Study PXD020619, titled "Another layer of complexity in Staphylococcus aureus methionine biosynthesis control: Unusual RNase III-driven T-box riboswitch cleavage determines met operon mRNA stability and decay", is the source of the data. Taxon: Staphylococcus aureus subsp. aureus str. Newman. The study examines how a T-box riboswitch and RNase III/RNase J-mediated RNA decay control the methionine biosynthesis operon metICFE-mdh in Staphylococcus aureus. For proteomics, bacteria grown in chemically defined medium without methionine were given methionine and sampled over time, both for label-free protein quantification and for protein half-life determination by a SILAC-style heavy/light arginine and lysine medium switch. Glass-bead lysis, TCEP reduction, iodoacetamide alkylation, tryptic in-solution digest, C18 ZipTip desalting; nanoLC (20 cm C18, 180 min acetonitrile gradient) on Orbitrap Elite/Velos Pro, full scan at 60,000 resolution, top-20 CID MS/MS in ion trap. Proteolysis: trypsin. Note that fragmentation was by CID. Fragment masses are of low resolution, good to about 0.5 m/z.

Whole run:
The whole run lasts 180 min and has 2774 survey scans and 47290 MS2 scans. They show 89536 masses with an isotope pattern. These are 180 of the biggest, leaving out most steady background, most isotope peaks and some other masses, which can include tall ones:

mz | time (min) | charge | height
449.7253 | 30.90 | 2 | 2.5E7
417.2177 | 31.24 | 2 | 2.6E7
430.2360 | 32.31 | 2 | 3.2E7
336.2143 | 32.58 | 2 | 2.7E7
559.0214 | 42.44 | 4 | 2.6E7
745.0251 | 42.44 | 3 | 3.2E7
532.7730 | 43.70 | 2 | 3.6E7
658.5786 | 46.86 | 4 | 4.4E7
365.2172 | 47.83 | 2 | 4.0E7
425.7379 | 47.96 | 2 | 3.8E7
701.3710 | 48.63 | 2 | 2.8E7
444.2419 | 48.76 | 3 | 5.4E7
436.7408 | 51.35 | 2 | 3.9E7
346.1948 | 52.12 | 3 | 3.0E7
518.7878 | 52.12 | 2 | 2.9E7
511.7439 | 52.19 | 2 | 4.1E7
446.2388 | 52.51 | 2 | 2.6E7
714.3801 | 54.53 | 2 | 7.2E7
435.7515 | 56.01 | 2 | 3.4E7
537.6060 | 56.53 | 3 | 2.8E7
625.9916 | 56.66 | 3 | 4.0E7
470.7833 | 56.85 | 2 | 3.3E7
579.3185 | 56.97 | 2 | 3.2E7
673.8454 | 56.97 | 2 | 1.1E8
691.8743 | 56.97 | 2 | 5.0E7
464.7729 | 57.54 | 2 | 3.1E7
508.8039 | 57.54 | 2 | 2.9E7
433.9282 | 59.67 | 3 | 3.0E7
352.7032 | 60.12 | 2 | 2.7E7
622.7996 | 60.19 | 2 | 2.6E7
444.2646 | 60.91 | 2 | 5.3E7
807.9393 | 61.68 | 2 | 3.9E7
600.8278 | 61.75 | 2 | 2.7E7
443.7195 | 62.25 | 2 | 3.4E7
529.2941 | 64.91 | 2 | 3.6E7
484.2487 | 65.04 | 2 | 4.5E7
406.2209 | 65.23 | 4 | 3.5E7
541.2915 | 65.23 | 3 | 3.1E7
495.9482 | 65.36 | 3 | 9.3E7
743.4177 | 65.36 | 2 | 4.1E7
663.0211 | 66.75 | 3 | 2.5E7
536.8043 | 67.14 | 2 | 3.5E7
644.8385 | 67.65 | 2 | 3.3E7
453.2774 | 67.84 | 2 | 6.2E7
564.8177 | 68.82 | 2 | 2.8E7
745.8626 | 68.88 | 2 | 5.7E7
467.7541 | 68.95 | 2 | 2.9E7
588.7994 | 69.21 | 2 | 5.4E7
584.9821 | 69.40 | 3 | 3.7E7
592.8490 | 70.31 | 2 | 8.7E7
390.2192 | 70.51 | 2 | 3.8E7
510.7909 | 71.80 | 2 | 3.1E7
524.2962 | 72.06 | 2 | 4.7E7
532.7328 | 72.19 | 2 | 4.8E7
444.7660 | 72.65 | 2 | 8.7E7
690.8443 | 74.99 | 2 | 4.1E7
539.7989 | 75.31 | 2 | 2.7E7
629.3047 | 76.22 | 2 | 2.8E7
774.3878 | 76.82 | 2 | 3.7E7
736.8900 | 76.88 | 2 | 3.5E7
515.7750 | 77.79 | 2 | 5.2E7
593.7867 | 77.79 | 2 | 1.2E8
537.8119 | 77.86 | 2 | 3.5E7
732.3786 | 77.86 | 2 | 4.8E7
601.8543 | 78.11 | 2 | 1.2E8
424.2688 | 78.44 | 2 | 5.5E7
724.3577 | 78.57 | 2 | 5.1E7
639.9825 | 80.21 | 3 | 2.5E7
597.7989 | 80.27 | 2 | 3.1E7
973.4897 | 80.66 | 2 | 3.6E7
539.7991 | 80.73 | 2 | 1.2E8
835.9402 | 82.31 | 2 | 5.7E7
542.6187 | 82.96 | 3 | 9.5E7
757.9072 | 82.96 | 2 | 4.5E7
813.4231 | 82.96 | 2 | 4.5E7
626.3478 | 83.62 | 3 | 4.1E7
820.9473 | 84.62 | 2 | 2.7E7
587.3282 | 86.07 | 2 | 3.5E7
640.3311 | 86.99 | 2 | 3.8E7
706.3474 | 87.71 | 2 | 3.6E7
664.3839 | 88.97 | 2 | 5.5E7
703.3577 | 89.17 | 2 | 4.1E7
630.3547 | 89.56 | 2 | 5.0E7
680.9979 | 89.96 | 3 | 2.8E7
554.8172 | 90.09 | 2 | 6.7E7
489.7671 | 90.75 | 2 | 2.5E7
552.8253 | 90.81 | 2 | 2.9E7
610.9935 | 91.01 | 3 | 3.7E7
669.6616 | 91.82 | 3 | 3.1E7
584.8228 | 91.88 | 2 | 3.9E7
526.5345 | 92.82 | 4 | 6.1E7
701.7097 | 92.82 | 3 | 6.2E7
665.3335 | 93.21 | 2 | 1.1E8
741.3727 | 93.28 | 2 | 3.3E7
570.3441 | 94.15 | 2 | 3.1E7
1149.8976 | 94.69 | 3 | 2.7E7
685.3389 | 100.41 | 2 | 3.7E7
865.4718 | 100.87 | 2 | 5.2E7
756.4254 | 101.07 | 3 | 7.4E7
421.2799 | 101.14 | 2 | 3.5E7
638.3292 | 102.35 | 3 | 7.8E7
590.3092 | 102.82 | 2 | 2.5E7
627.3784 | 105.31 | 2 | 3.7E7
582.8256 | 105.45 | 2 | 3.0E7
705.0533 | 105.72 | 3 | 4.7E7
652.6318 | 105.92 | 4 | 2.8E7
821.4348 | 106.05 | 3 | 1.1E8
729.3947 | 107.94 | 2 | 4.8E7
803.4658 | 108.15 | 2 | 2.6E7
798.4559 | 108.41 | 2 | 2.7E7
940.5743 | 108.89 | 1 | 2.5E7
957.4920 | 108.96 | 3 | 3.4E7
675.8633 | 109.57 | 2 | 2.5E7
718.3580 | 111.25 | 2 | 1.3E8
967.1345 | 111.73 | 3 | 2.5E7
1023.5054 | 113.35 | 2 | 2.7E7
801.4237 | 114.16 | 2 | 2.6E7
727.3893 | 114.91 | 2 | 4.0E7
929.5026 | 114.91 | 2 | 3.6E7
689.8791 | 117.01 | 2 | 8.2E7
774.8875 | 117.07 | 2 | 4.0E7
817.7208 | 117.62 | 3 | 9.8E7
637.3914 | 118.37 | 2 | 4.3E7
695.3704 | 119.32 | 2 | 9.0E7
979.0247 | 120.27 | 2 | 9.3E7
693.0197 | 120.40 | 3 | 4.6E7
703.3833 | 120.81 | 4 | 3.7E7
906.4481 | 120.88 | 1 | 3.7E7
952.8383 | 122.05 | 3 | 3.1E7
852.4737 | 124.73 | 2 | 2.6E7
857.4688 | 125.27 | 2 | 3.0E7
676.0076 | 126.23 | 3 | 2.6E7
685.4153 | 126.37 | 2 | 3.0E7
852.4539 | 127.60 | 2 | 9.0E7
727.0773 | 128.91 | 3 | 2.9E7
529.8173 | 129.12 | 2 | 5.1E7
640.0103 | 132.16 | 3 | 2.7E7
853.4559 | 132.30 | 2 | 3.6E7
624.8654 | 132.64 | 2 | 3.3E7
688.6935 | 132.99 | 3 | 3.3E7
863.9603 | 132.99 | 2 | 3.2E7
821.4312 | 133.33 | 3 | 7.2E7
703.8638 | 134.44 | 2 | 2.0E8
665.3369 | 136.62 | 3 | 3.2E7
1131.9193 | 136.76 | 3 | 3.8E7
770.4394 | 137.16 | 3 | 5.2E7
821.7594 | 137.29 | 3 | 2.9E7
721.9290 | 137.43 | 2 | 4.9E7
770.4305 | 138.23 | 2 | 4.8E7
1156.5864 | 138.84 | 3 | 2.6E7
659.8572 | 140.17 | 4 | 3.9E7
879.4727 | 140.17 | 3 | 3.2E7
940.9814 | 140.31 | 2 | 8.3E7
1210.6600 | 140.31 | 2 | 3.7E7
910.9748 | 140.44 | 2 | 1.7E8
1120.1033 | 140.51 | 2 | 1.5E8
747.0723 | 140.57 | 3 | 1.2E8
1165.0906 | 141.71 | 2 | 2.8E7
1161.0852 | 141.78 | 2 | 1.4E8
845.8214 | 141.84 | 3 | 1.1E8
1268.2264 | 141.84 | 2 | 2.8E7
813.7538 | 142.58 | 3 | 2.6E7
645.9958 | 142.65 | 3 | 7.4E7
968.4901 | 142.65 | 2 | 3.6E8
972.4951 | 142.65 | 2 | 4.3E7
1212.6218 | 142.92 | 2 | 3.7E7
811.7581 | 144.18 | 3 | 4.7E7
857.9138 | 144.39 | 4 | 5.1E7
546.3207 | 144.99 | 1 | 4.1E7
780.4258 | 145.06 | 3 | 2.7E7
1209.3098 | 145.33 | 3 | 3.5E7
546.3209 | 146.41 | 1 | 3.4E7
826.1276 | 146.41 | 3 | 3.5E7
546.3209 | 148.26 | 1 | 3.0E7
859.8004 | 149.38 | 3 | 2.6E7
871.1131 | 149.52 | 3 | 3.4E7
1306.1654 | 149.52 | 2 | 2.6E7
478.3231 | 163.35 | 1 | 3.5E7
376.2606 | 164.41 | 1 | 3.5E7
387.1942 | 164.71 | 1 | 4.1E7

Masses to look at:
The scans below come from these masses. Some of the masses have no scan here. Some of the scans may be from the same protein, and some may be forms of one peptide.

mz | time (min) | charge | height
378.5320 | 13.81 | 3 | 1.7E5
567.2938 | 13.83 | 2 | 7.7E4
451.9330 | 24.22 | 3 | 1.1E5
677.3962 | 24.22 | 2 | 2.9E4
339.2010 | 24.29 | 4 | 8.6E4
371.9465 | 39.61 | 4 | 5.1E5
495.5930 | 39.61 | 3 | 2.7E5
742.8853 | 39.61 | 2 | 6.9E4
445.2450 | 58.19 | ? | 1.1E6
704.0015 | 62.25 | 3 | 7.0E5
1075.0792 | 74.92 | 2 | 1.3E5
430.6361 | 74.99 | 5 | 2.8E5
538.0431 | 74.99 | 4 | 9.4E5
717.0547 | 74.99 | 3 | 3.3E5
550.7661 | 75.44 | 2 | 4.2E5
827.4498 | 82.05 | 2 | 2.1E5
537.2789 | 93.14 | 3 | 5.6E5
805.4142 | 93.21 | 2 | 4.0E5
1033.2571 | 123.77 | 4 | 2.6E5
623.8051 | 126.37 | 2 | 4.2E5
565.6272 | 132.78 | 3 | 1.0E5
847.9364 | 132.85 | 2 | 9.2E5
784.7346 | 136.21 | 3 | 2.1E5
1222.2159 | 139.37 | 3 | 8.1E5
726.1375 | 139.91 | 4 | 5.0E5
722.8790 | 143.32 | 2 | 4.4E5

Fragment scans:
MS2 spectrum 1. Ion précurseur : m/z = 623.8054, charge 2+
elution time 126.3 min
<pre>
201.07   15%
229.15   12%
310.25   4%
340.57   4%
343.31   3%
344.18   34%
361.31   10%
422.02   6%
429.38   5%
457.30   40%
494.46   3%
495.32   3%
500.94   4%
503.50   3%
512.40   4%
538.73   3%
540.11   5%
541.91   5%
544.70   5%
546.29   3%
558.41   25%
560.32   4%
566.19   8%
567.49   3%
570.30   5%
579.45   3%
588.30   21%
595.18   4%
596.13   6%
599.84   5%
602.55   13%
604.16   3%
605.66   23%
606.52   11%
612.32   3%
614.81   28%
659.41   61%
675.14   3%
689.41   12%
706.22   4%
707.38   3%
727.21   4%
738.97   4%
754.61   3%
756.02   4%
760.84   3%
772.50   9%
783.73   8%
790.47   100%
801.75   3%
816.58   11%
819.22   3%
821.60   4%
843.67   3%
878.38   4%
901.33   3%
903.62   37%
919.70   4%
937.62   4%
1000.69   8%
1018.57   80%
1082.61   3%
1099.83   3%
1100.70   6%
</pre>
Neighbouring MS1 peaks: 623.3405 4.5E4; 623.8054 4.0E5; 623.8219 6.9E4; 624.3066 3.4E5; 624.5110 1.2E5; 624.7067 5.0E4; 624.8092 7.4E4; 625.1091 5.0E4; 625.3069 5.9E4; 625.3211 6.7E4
Interpreted peaks: y2 = 310.25; y4 = 558.41; y5 = 659.41; y6 = 790.47; y7 = 903.62; y8 = 1018.57; y9^2+ = 566.19; b2 = 229.15; b3 = 344.18; b5 = 588.30; b6 = 689.41; b8 = 937.62; b9 = 1100.70; b5-18 = 570.30; b9-18 = 1082.61; a2 = 201.07; a4 = 429.38; a5 = 560.32; y3 or b4 = 457.30; b7-18 or y6-18 = 772.50; precursor-18^2+ = 614.81
Proposed peptide: DLDLMTTFYK
Probability correct: 99%
Alternative assignments: none
Source protein: Bleomycin resistance protein (NWMN_2420, A0A0H3KF41)

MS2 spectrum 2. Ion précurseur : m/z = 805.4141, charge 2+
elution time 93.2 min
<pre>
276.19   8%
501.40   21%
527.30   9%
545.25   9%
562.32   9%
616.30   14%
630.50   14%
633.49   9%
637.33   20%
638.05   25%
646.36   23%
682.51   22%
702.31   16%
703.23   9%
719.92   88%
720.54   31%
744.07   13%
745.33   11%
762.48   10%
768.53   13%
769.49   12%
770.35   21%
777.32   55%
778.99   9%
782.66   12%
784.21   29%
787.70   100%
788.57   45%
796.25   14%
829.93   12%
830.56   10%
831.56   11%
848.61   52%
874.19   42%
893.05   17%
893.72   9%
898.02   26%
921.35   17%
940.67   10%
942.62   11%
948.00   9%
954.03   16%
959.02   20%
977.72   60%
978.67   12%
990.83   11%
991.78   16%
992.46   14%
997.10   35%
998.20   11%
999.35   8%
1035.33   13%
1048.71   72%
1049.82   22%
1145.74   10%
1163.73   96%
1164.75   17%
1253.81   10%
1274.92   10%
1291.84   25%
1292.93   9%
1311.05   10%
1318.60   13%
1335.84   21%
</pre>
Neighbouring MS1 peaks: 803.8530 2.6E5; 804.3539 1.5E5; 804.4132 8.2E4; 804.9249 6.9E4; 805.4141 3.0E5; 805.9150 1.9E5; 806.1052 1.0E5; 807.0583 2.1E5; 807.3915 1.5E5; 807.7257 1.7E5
Interpreted peaks: y4 = 501.40; y5 = 630.50; y7 = 848.61; y8 = 977.72; y9 = 1048.71; y10 = 1163.73; y11 = 1291.84; y12^2+ = 719.92; b5 = 562.32; b6 = 633.49; b7 = 762.48; b12 = 1335.84; y7-17 = 831.56; y10-18 = 1145.74; b5-17 = 545.25; b6-17 = 616.30; b7-17 = 745.33; b12-17 = 1318.60; y13^2+ or y6 = 777.32; y8 M+1 = 978.67; y9 M+1 = 1049.82; y10 M+1 = 1164.75; y11 M+1 = 1292.93
Proposed peptide: GNFQDAEAFELLKK
Probability correct: 99%
Alternative assignments: none
Source protein: Peptidase M16 family protein (NWMN_1188, A0A0H3K8A8)

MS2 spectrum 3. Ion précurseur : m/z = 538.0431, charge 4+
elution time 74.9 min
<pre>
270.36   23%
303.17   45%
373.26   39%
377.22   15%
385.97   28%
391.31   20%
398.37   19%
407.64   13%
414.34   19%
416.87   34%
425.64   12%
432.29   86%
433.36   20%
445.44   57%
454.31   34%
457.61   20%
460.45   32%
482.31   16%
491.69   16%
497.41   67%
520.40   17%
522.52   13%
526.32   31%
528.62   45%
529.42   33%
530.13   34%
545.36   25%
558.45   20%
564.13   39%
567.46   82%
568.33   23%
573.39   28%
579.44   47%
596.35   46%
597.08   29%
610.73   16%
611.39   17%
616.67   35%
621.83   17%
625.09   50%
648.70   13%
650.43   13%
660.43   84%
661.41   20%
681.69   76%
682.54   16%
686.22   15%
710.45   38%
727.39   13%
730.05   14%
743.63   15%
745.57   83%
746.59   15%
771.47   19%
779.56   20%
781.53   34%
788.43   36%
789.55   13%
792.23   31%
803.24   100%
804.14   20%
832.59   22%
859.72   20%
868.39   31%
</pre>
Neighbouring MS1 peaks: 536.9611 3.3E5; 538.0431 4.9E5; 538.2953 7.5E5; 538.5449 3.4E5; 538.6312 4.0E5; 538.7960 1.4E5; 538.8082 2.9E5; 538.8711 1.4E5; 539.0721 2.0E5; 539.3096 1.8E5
Interpreted peaks: y2 = 303.17; y3 = 432.29; y4 = 545.36; y5 = 660.43; y6 = 788.43; y10^2+ = 621.83; y11^2+ = 686.22; y12^2+ = 743.63; y13^2+ = 792.23; b4 = 454.31; b5 = 567.46; b7 = 779.56; b10^2+ = 596.35; b11^2+ = 625.09; b12^2+ = 681.69; b13^2+ = 745.57; b14^2+ = 803.24; b15^2+ = 859.72; y3 M+1 = 433.36; b5 M+1 = 568.33; y5 M+1 = 661.41; y6 M+1 = 789.55
Proposed peptide: SLRPLPDKFHGLQDIEQR
Probability correct: 99%
Alternative assignments: none
Source protein: Lysine--tRNA ligase (lysS, P67609)

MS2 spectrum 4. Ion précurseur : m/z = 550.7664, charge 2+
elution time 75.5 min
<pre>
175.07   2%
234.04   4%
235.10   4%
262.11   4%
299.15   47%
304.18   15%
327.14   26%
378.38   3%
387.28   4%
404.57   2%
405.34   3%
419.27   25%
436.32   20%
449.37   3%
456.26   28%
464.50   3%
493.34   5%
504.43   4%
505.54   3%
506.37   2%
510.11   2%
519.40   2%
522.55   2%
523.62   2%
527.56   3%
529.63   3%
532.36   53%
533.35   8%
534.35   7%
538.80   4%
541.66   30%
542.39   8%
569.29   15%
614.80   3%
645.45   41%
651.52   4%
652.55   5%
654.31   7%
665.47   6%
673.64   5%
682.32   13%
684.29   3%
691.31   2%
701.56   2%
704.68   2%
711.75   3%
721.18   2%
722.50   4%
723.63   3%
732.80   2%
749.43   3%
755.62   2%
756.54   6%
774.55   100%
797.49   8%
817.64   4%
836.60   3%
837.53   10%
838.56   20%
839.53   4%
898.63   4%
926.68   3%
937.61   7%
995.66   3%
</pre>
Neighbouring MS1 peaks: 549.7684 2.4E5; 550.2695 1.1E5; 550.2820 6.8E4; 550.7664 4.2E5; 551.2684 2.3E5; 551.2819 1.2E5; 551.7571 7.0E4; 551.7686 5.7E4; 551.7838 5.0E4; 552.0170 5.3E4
Interpreted peaks: y2 = 304.18; y3 = 419.27; y4 = 532.36; y5 = 645.45; y6 = 774.55; y7 = 937.61; b2 = 327.14; b3 = 456.26; b4 = 569.29; b5 = 682.32; b6 = 797.49; y6-18 = 756.54; a2 = 299.15; precursor-18^2+ = 541.66; y4 M+1 = 533.35
Proposed peptide: YYELIDER
Probability correct: 99%
Alternative assignments: none
Source protein: Peptidase M16 family protein (NWMN_1188, A0A0H3K8A8)

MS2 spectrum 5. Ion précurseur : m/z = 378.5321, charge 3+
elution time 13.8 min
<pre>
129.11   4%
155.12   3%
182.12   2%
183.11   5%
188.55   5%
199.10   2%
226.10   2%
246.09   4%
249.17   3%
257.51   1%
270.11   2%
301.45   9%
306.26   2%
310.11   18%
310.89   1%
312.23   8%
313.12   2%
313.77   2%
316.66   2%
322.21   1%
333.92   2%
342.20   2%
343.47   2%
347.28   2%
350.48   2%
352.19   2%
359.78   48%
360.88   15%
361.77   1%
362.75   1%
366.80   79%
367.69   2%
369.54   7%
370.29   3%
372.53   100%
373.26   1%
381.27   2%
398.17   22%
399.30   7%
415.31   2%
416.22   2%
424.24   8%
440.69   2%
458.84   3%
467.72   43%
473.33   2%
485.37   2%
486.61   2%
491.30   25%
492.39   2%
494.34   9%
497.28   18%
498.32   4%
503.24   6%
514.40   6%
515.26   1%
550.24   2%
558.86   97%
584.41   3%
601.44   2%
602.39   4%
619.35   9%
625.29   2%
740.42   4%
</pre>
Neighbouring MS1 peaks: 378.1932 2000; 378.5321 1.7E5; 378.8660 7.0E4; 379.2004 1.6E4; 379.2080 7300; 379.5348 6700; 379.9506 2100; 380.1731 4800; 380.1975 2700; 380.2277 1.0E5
Interpreted peaks: y4 = 491.30; y5 = 619.35; y5^2+ = 310.11; y6^2+ = 359.78; y7^2+ = 424.24; y8^2+ = 467.72; y8^3+ = 312.23; y9^2+ = 503.24; b4 = 416.22; y4-18 = 473.33; y5-18^2+ = 301.45; b2-18 = 182.12; b2-17 = 183.11; b3-17 = 270.11; b4-18 = 398.17; b5-18 = 497.28; b6-18 = 625.29; b9^2+ or y9-18^2+ = 494.34; precursor-18^3+ = 372.53; b4-18 M+1 = 399.30; y4 M+1 = 492.39; b5-18 M+1 = 498.32
Proposed peptide: QASEVQDTKK
Probability correct: 99%
Alternative assignments: none
Source protein: 2,3,4,5-tetrahydropyridine-2,6-dicarboxylate N-acetyltransferase (dapH, Q9EZ10)

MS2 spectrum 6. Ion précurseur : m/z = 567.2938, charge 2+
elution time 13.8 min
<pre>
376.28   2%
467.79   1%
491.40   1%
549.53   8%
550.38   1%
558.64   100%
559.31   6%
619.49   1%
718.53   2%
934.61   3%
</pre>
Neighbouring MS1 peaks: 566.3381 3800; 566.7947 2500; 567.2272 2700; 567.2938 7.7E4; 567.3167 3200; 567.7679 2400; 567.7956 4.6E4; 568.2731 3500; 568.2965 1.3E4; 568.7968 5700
Interpreted peaks: y3 = 376.28; y4 = 491.40; y6 = 718.53; y8 = 934.61; precursor-18^2+ = 558.64
Proposed peptide: QASEVQDTKK
Probability correct: 99%
Alternative assignments: none
Source protein: 2,3,4,5-tetrahydropyridine-2,6-dicarboxylate N-acetyltransferase (dapH, Q9EZ10)

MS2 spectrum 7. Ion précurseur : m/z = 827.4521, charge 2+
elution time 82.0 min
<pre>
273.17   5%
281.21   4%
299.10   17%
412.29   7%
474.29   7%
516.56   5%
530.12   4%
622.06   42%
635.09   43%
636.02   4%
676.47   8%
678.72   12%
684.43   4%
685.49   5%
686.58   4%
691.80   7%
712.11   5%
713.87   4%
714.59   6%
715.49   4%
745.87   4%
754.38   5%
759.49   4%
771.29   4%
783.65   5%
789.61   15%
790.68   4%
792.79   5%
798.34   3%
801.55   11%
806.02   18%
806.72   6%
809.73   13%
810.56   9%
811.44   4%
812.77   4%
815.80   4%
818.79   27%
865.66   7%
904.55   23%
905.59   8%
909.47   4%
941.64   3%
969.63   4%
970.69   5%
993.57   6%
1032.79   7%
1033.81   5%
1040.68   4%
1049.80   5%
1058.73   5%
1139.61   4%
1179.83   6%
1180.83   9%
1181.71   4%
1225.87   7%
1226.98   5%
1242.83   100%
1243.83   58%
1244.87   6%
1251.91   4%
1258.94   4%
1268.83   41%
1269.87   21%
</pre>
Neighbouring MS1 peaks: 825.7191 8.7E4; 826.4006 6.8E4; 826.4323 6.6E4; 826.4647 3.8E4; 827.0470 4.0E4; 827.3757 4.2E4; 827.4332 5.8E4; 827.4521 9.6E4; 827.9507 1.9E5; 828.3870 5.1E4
Interpreted peaks: y6 = 676.47; y7 = 789.61; y8 = 904.55; y9 = 1032.79; y11 = 1242.83; y11^2+ = 622.06; y12^2+ = 678.72; b3 = 299.10; b4 = 412.29; b8 = 865.66; y11-17 = 1225.87; b3-18 = 281.21; precursor-18^2+ = 818.79; y7 M+1 = 790.68; y8 M+1 = 905.59; y9 M+1 = 1033.81; y11-17 M+1 = 1226.98; y11 M+1 = 1243.83
Proposed peptide: [+26.0157]-NSAIPLKDLTNTNAR
Probability correct: 85%
Alternative assignments: none
Source protein: 2,3,4,5-tetrahydropyridine-2,6-dicarboxylate N-acetyltransferase (dapH, Q9EZ10)

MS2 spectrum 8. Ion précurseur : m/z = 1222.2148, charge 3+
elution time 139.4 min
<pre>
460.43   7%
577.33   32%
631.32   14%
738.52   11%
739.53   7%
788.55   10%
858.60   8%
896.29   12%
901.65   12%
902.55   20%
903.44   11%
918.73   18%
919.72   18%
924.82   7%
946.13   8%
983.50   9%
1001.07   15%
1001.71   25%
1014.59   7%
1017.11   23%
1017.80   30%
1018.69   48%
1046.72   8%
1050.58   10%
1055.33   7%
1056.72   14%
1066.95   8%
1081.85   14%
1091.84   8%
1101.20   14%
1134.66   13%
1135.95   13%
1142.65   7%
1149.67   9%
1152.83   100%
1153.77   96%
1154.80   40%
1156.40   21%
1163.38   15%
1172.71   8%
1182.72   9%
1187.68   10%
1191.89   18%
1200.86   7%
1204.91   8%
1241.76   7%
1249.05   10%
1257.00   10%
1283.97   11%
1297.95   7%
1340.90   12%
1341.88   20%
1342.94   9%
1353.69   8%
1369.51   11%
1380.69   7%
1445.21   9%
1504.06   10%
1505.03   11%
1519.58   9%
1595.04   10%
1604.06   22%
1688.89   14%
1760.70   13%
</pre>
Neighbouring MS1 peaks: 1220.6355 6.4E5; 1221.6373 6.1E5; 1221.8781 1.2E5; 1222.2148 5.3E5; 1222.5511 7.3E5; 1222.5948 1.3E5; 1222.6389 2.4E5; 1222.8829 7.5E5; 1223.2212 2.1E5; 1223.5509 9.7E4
Interpreted peaks: y4 = 460.43; y12 = 1152.83; y14 = 1340.90; b16^2+ = 924.82; b24^2+ = 1353.69; y12-18 = 1134.66
Proposed peptide: AQGNDEAHEMDEDYIEALEYGMPPTGGLGIGIDR picked at isotope +1
Probability correct: 40%
Alternative assignments: AQGN[+0.9840]DEAHEMDEDYIEALEYGMPPTGGLGIGIDR, probability 10%
Source protein: Lysine--tRNA ligase (lysS, P67609), if the peptide is right

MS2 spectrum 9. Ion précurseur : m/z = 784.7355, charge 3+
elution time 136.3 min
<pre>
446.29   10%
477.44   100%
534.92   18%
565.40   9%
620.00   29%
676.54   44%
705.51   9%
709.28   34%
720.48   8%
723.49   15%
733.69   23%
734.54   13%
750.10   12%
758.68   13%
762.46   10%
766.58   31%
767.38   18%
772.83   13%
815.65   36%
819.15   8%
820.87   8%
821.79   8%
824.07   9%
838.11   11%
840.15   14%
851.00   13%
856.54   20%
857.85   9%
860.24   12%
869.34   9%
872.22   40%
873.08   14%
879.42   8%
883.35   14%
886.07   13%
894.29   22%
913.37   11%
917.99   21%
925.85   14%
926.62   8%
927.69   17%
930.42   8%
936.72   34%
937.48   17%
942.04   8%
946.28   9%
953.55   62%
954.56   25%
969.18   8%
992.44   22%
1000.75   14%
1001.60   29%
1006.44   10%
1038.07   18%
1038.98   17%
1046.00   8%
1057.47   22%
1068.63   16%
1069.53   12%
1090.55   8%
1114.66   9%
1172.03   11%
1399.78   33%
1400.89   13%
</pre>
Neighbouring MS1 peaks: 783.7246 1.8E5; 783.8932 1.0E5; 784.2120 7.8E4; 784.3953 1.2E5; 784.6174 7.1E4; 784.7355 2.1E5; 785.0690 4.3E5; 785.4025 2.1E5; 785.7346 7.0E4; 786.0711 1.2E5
Interpreted peaks: y4 = 565.40; y6 = 709.28; y7 = 856.54; y8 = 953.55; y8^2+ = 477.44; y9 = 1068.63; y9^2+ = 534.92; y11^2+ = 620.00; y12^2+ = 676.54; y14^2+ = 815.65; y15^2+ = 872.22; y16^2+ = 936.72; y17^2+ = 1000.75; b6 = 723.49; b8 = 1001.60; b9 = 1114.66; b12 = 1399.78; b15^2+ = 851.00; b6-18 = 705.51; y8 M+1 = 954.56; y9 M+1 = 1069.53; b12 M+1 = 1400.89
Proposed peptide: [-17.0265]-QKLQELYDLGIDPFGSKFDR
Probability correct: 99%
Alternative assignments: none
Source protein: Lysine--tRNA ligase (lysS, P67609)

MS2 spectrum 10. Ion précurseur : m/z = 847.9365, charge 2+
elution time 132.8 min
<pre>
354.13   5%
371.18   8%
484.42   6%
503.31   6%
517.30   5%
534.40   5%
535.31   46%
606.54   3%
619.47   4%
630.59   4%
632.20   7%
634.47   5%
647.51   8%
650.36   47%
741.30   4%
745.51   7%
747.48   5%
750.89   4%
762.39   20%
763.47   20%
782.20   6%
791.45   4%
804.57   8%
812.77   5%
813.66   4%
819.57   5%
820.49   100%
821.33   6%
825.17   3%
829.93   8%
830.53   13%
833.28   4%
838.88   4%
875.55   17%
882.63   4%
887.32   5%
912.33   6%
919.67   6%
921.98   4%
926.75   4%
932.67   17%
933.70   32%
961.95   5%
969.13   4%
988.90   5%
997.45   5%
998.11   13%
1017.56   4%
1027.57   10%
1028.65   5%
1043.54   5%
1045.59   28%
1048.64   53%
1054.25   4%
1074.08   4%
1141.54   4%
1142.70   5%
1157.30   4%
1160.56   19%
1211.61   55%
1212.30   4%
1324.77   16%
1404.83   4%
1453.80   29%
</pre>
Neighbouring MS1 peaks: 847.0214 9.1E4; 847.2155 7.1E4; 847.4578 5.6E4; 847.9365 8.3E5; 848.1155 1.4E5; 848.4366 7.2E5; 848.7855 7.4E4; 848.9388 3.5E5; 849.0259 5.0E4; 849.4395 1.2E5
Interpreted peaks: y5 = 535.31; y6 = 650.36; y7 = 763.47; y8 = 820.49; y9 = 933.70; y10 = 1048.64; y11 = 1211.61; y11^2+ = 606.54; y12 = 1324.77; y13 = 1453.80; y14^2+ = 791.45; b3 = 371.18; b4 = 484.42; b5 = 647.51; b6 = 762.39; b7 = 875.55; b8 = 932.67; b9 = 1045.59; b10 = 1160.56; b12 = 1404.83; y5-18 = 517.30; b9-18 = 1027.57; b10-18 = 1142.70; a5 = 619.47; y8 M+1 = 821.33
Proposed peptide: LQELYDLGIDPFGSK
Probability correct: 99%
Alternative assignments: none
Source protein: Lysine--tRNA ligase (lysS, P67609)

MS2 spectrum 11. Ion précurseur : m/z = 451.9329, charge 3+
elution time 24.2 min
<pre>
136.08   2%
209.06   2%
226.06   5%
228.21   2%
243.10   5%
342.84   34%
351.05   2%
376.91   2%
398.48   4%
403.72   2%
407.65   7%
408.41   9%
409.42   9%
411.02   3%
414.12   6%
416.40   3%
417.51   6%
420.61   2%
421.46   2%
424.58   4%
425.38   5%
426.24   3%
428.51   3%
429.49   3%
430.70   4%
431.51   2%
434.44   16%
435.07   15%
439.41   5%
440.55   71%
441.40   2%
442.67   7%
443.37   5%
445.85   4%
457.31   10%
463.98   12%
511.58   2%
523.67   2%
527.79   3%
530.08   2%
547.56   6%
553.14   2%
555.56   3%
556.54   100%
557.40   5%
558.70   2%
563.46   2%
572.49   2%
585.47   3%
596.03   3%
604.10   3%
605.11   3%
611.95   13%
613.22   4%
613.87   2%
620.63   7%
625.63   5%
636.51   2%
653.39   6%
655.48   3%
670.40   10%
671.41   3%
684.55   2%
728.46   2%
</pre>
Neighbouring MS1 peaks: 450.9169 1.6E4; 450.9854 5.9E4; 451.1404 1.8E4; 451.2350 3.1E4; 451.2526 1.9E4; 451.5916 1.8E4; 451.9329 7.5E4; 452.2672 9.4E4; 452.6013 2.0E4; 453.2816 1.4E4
Interpreted peaks: y4 = 457.31; y5 = 585.47; y6 = 684.55; y6^2+ = 342.84; y8^2+ = 463.98; y10^2+ = 556.54; b2 = 243.10; b6 = 670.40; b8-18^2+ = 440.55; b6 M+1 = 671.41
Proposed peptide: NQGKLEVKPNVK
Probability correct: 99%
Alternative assignments: none
Source protein: NADP-dependent malic enzyme, malate dehydrogenase (maeB, A0A0H3K8Z1)

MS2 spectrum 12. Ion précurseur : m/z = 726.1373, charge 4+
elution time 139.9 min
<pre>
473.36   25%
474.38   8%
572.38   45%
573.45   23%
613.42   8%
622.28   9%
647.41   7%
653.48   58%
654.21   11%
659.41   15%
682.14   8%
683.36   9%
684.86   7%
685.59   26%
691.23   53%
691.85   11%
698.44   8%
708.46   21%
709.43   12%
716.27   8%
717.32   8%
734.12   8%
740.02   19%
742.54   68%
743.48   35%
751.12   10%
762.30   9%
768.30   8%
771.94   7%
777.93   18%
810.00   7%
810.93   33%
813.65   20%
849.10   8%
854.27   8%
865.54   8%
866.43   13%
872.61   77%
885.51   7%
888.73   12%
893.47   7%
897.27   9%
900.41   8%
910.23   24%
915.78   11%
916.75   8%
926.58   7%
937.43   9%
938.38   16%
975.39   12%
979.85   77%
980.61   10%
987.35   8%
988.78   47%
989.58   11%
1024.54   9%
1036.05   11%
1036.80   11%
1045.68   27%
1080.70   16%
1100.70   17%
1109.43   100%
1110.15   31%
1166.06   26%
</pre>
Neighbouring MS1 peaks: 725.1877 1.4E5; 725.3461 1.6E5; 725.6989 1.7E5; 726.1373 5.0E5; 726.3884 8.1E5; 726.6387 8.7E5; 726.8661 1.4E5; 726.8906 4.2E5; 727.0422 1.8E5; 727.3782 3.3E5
Interpreted peaks: y4 = 473.36; y5 = 572.38; y6 = 685.59; y7 = 742.54; y8 = 813.65; y9 = 926.58; b12^2+ = 717.32; b16^2+ = 888.73; b18^2+ = 988.78; b20^2+ = 1080.70; b21^2+ = 1109.43; b21^3+ = 740.02; b25^3+ = 872.61; b17^2+ or b8 = 938.38; y4 M+1 = 474.38; y5 M+1 = 573.45; y7 M+1 = 743.48
Proposed peptide: ETNIPVFHDDQHGTAIVTLAGLVNALR
Probability correct: 90%
Alternative assignments: none
Source protein: NADP-dependent malic enzyme, malate dehydrogenase (maeB, A0A0H3K8Z1)

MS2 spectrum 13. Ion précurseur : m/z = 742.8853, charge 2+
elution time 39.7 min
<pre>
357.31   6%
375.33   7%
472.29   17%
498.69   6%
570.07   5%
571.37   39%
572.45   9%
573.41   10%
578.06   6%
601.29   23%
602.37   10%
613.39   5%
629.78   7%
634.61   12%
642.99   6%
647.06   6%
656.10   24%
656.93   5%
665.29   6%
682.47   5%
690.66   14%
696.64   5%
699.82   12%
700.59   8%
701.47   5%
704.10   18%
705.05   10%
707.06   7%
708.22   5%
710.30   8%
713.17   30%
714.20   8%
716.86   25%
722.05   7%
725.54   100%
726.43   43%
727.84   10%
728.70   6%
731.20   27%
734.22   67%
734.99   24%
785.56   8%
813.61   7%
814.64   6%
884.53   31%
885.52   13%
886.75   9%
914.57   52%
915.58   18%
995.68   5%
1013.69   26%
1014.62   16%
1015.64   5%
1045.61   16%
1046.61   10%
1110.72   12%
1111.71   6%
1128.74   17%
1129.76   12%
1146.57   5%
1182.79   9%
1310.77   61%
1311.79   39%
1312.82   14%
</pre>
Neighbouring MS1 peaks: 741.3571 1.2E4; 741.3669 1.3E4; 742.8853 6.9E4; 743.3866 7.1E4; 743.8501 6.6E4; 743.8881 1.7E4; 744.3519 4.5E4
Interpreted peaks: y4 = 571.37; y6 = 813.61; y7 = 884.53; y8 = 1013.69; y9 = 1128.74; y10^2+ = 642.99; y11^2+ = 699.82; b3 = 357.31; b4 = 472.29; b5 = 601.29; b7 = 785.56; b8 = 914.57; b9 = 1045.61; b10 = 1182.79; b11 = 1310.77; b11^2+ = 656.10; y5-18 = 682.47; y8-18 = 995.68; y9-18 = 1110.72; y11-18^2+ = 690.66; a5 = 573.41; precursor-18^2+ = 734.22; y4 M+1 = 572.45; b5 M+1 = 602.37; y7 M+1 = 885.52; b8 M+1 = 915.58; y8 M+1 = 1014.62; b9 M+1 = 1046.61; y9 M+1 = 1129.76; b11 M+1 = 1311.79
Proposed peptide: SLRDEALEMHKR
Probability correct: 99%
Alternative assignments: none
Source protein: NADP-dependent malic enzyme, malate dehydrogenase (maeB, A0A0H3K8Z1)

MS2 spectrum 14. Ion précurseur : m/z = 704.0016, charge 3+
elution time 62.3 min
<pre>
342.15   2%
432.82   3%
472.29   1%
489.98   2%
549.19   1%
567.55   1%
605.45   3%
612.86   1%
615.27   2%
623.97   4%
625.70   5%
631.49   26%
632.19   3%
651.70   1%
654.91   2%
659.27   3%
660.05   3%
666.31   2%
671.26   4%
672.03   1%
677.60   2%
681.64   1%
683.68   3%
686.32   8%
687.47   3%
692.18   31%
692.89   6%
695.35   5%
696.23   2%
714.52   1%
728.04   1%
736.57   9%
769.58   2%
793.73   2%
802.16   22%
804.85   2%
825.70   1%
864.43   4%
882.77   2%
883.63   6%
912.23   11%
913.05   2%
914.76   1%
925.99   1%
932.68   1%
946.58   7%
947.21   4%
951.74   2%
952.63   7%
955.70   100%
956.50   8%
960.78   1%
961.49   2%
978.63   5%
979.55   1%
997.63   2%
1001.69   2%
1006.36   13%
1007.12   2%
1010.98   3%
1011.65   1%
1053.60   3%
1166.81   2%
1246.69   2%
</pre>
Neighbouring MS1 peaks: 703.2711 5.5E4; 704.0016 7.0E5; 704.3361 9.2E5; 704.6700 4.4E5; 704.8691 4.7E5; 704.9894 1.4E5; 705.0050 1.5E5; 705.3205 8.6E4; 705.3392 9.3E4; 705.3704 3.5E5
Interpreted peaks: y5 = 666.31; y7 = 864.43; y7^2+ = 432.82; y8 = 978.63; y8^2+ = 489.98; y13^2+ = 736.57; y14^2+ = 802.16; y15^2+ = 883.63; y16^2+ = 912.23; y17^2+ = 955.70; y18^2+ = 1006.36; b12^2+ = 623.97; y17-18^2+ = 946.58; y17-18^3+ = 631.49; y8 M+1 = 979.55
Proposed peptide: VTSGYMGGHIENPTYEQVK
Probability correct: 99%
Alternative assignments: none
Source protein: Peptide methionine sulfoxide reductase MsrA 1 (msrA1, P0A081)

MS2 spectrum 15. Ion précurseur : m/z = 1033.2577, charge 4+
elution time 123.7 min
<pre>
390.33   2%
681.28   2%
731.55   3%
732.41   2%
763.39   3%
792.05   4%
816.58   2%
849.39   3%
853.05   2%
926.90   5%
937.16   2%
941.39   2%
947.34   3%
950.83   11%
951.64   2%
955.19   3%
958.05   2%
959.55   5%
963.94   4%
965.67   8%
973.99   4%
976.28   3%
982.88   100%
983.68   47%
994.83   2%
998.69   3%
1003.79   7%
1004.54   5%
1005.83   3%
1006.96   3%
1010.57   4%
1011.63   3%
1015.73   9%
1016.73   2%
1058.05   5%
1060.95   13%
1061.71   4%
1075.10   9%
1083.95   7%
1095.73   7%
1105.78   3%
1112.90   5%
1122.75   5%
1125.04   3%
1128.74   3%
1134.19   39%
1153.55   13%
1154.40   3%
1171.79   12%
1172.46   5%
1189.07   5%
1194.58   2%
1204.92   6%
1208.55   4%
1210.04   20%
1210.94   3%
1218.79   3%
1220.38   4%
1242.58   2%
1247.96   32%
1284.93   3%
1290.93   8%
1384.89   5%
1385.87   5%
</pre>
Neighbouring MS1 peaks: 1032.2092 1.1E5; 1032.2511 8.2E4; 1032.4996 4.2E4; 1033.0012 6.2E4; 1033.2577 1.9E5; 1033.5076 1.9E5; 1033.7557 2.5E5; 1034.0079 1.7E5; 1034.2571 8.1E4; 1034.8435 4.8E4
Interpreted peaks: y17^2+ = 982.88; y19^2+ = 1060.95; y20^2+ = 1125.04; y21^2+ = 1153.55; y30^3+ = 1134.19; y31^3+ = 1171.79; y33^3+ = 1247.96; b3 = 390.33; b6 = 731.55; b8 = 959.55; y32^3+ or y22-18^2+ = 1210.04
Proposed peptide: FNQLDIDLYDDKVNMGQGVPFQN[+0.9840]DSSELLINM[+15.9949]PSKK
Probability correct: 30%
Alternative assignments: FNQLDIDLYDDKVNMGQGVPFQNDSSELLINM[+15.9949]PSKK picked at isotope +1, probability 25%; FNQLDIDLYDDKVNMGQGVPFQNDSSELLIN[+0.9840]M[+15.9949]PSKK, probability 15%; FNQLDIDLYDDKVNMGQGVPFQ[+0.9840]NDSSELLINM[+15.9949]PSKK, probability 10%
Source protein: Uncharacterized protein (NWMN_1663, A0A0H3K928), if the peptide is right

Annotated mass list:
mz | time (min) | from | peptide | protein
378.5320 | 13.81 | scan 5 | QASEVQDTKK | dapH
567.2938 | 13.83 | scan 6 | QASEVQDTKK | dapH
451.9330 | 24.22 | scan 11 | NQGKLEVKPNVK | maeB
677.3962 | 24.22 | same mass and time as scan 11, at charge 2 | NQGKLEVKPNVK | maeB
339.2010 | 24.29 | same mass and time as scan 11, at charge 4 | NQGKLEVKPNVK | maeB
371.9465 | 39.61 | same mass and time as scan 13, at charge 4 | SLRDEALEMHKR | maeB
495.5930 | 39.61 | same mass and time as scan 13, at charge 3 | SLRDEALEMHKR | maeB
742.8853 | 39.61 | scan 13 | SLRDEALEMHKR | maeB
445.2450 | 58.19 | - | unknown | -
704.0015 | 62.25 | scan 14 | VTSGYMGGHIENPTYEQVK | msrA1
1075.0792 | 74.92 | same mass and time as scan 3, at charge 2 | SLRPLPDKFHGLQDIEQR | lysS
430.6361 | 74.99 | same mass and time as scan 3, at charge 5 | SLRPLPDKFHGLQDIEQR | lysS
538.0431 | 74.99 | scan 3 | SLRPLPDKFHGLQDIEQR | lysS
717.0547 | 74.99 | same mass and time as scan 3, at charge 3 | SLRPLPDKFHGLQDIEQR | lysS
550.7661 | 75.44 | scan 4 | YYELIDER | Peptidase M16 family protein (A0A0H3K8A8)
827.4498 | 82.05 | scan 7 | [+26.0157]-NSAIPLKDLTNTNAR | dapH
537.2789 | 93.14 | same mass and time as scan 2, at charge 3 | GNFQDAEAFELLKK | Peptidase M16 family protein (A0A0H3K8A8)
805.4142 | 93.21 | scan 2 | GNFQDAEAFELLKK | Peptidase M16 family protein (A0A0H3K8A8)
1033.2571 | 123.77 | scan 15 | FNQLDIDLYDDKVNMGQGVPFQN[+0.9840]DSSELLINM[+15.9949]PSKK (only a guess) | Uncharacterized protein (A0A0H3K928), if the peptide is right
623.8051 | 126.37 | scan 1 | DLDLMTTFYK | Bleomycin resistance protein (A0A0H3KF41)
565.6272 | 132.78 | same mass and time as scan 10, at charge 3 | LQELYDLGIDPFGSK | lysS
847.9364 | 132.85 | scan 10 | LQELYDLGIDPFGSK | lysS
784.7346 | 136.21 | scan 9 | [-17.0265]-QKLQELYDLGIDPFGSKFDR | lysS
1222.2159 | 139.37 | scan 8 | AQGNDEAHEMDEDYIEALEYGMPPTGGLGIGIDR picked at isotope +1 (only a guess) | lysS, if the peptide is right
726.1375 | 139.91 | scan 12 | ETNIPVFHDDQHGTAIVTLAGLVNALR | maeB
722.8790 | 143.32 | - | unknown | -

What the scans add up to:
- Scans 2 and 4: 2 peptides of Peptidase M16 family protein (NWMN_1188, A0A0H3K8A8). These scans cover residues 5-12 and 348-361 of its 428 residues.
- Scans 3, 9 and 10: 3 peptides of Lysine--tRNA ligase (lysS, P67609). These scans cover residues 14-33 and 141-158 of its 495 residues. Scan 8 may belong here too.
- Scans 5, 6 and 7: 2 peptides of 2,3,4,5-tetrahydropyridine-2,6-dicarboxylate N-acetyltransferase (dapH, Q9EZ10). These scans cover residues 80-94 and 219-228 of its 239 residues.
- Scans 11, 12 and 13: 3 peptides of NADP-dependent malic enzyme, malate dehydrogenase (maeB, A0A0H3K8Z1). These scans cover residues 2-25 and 150-176 of its 409 residues.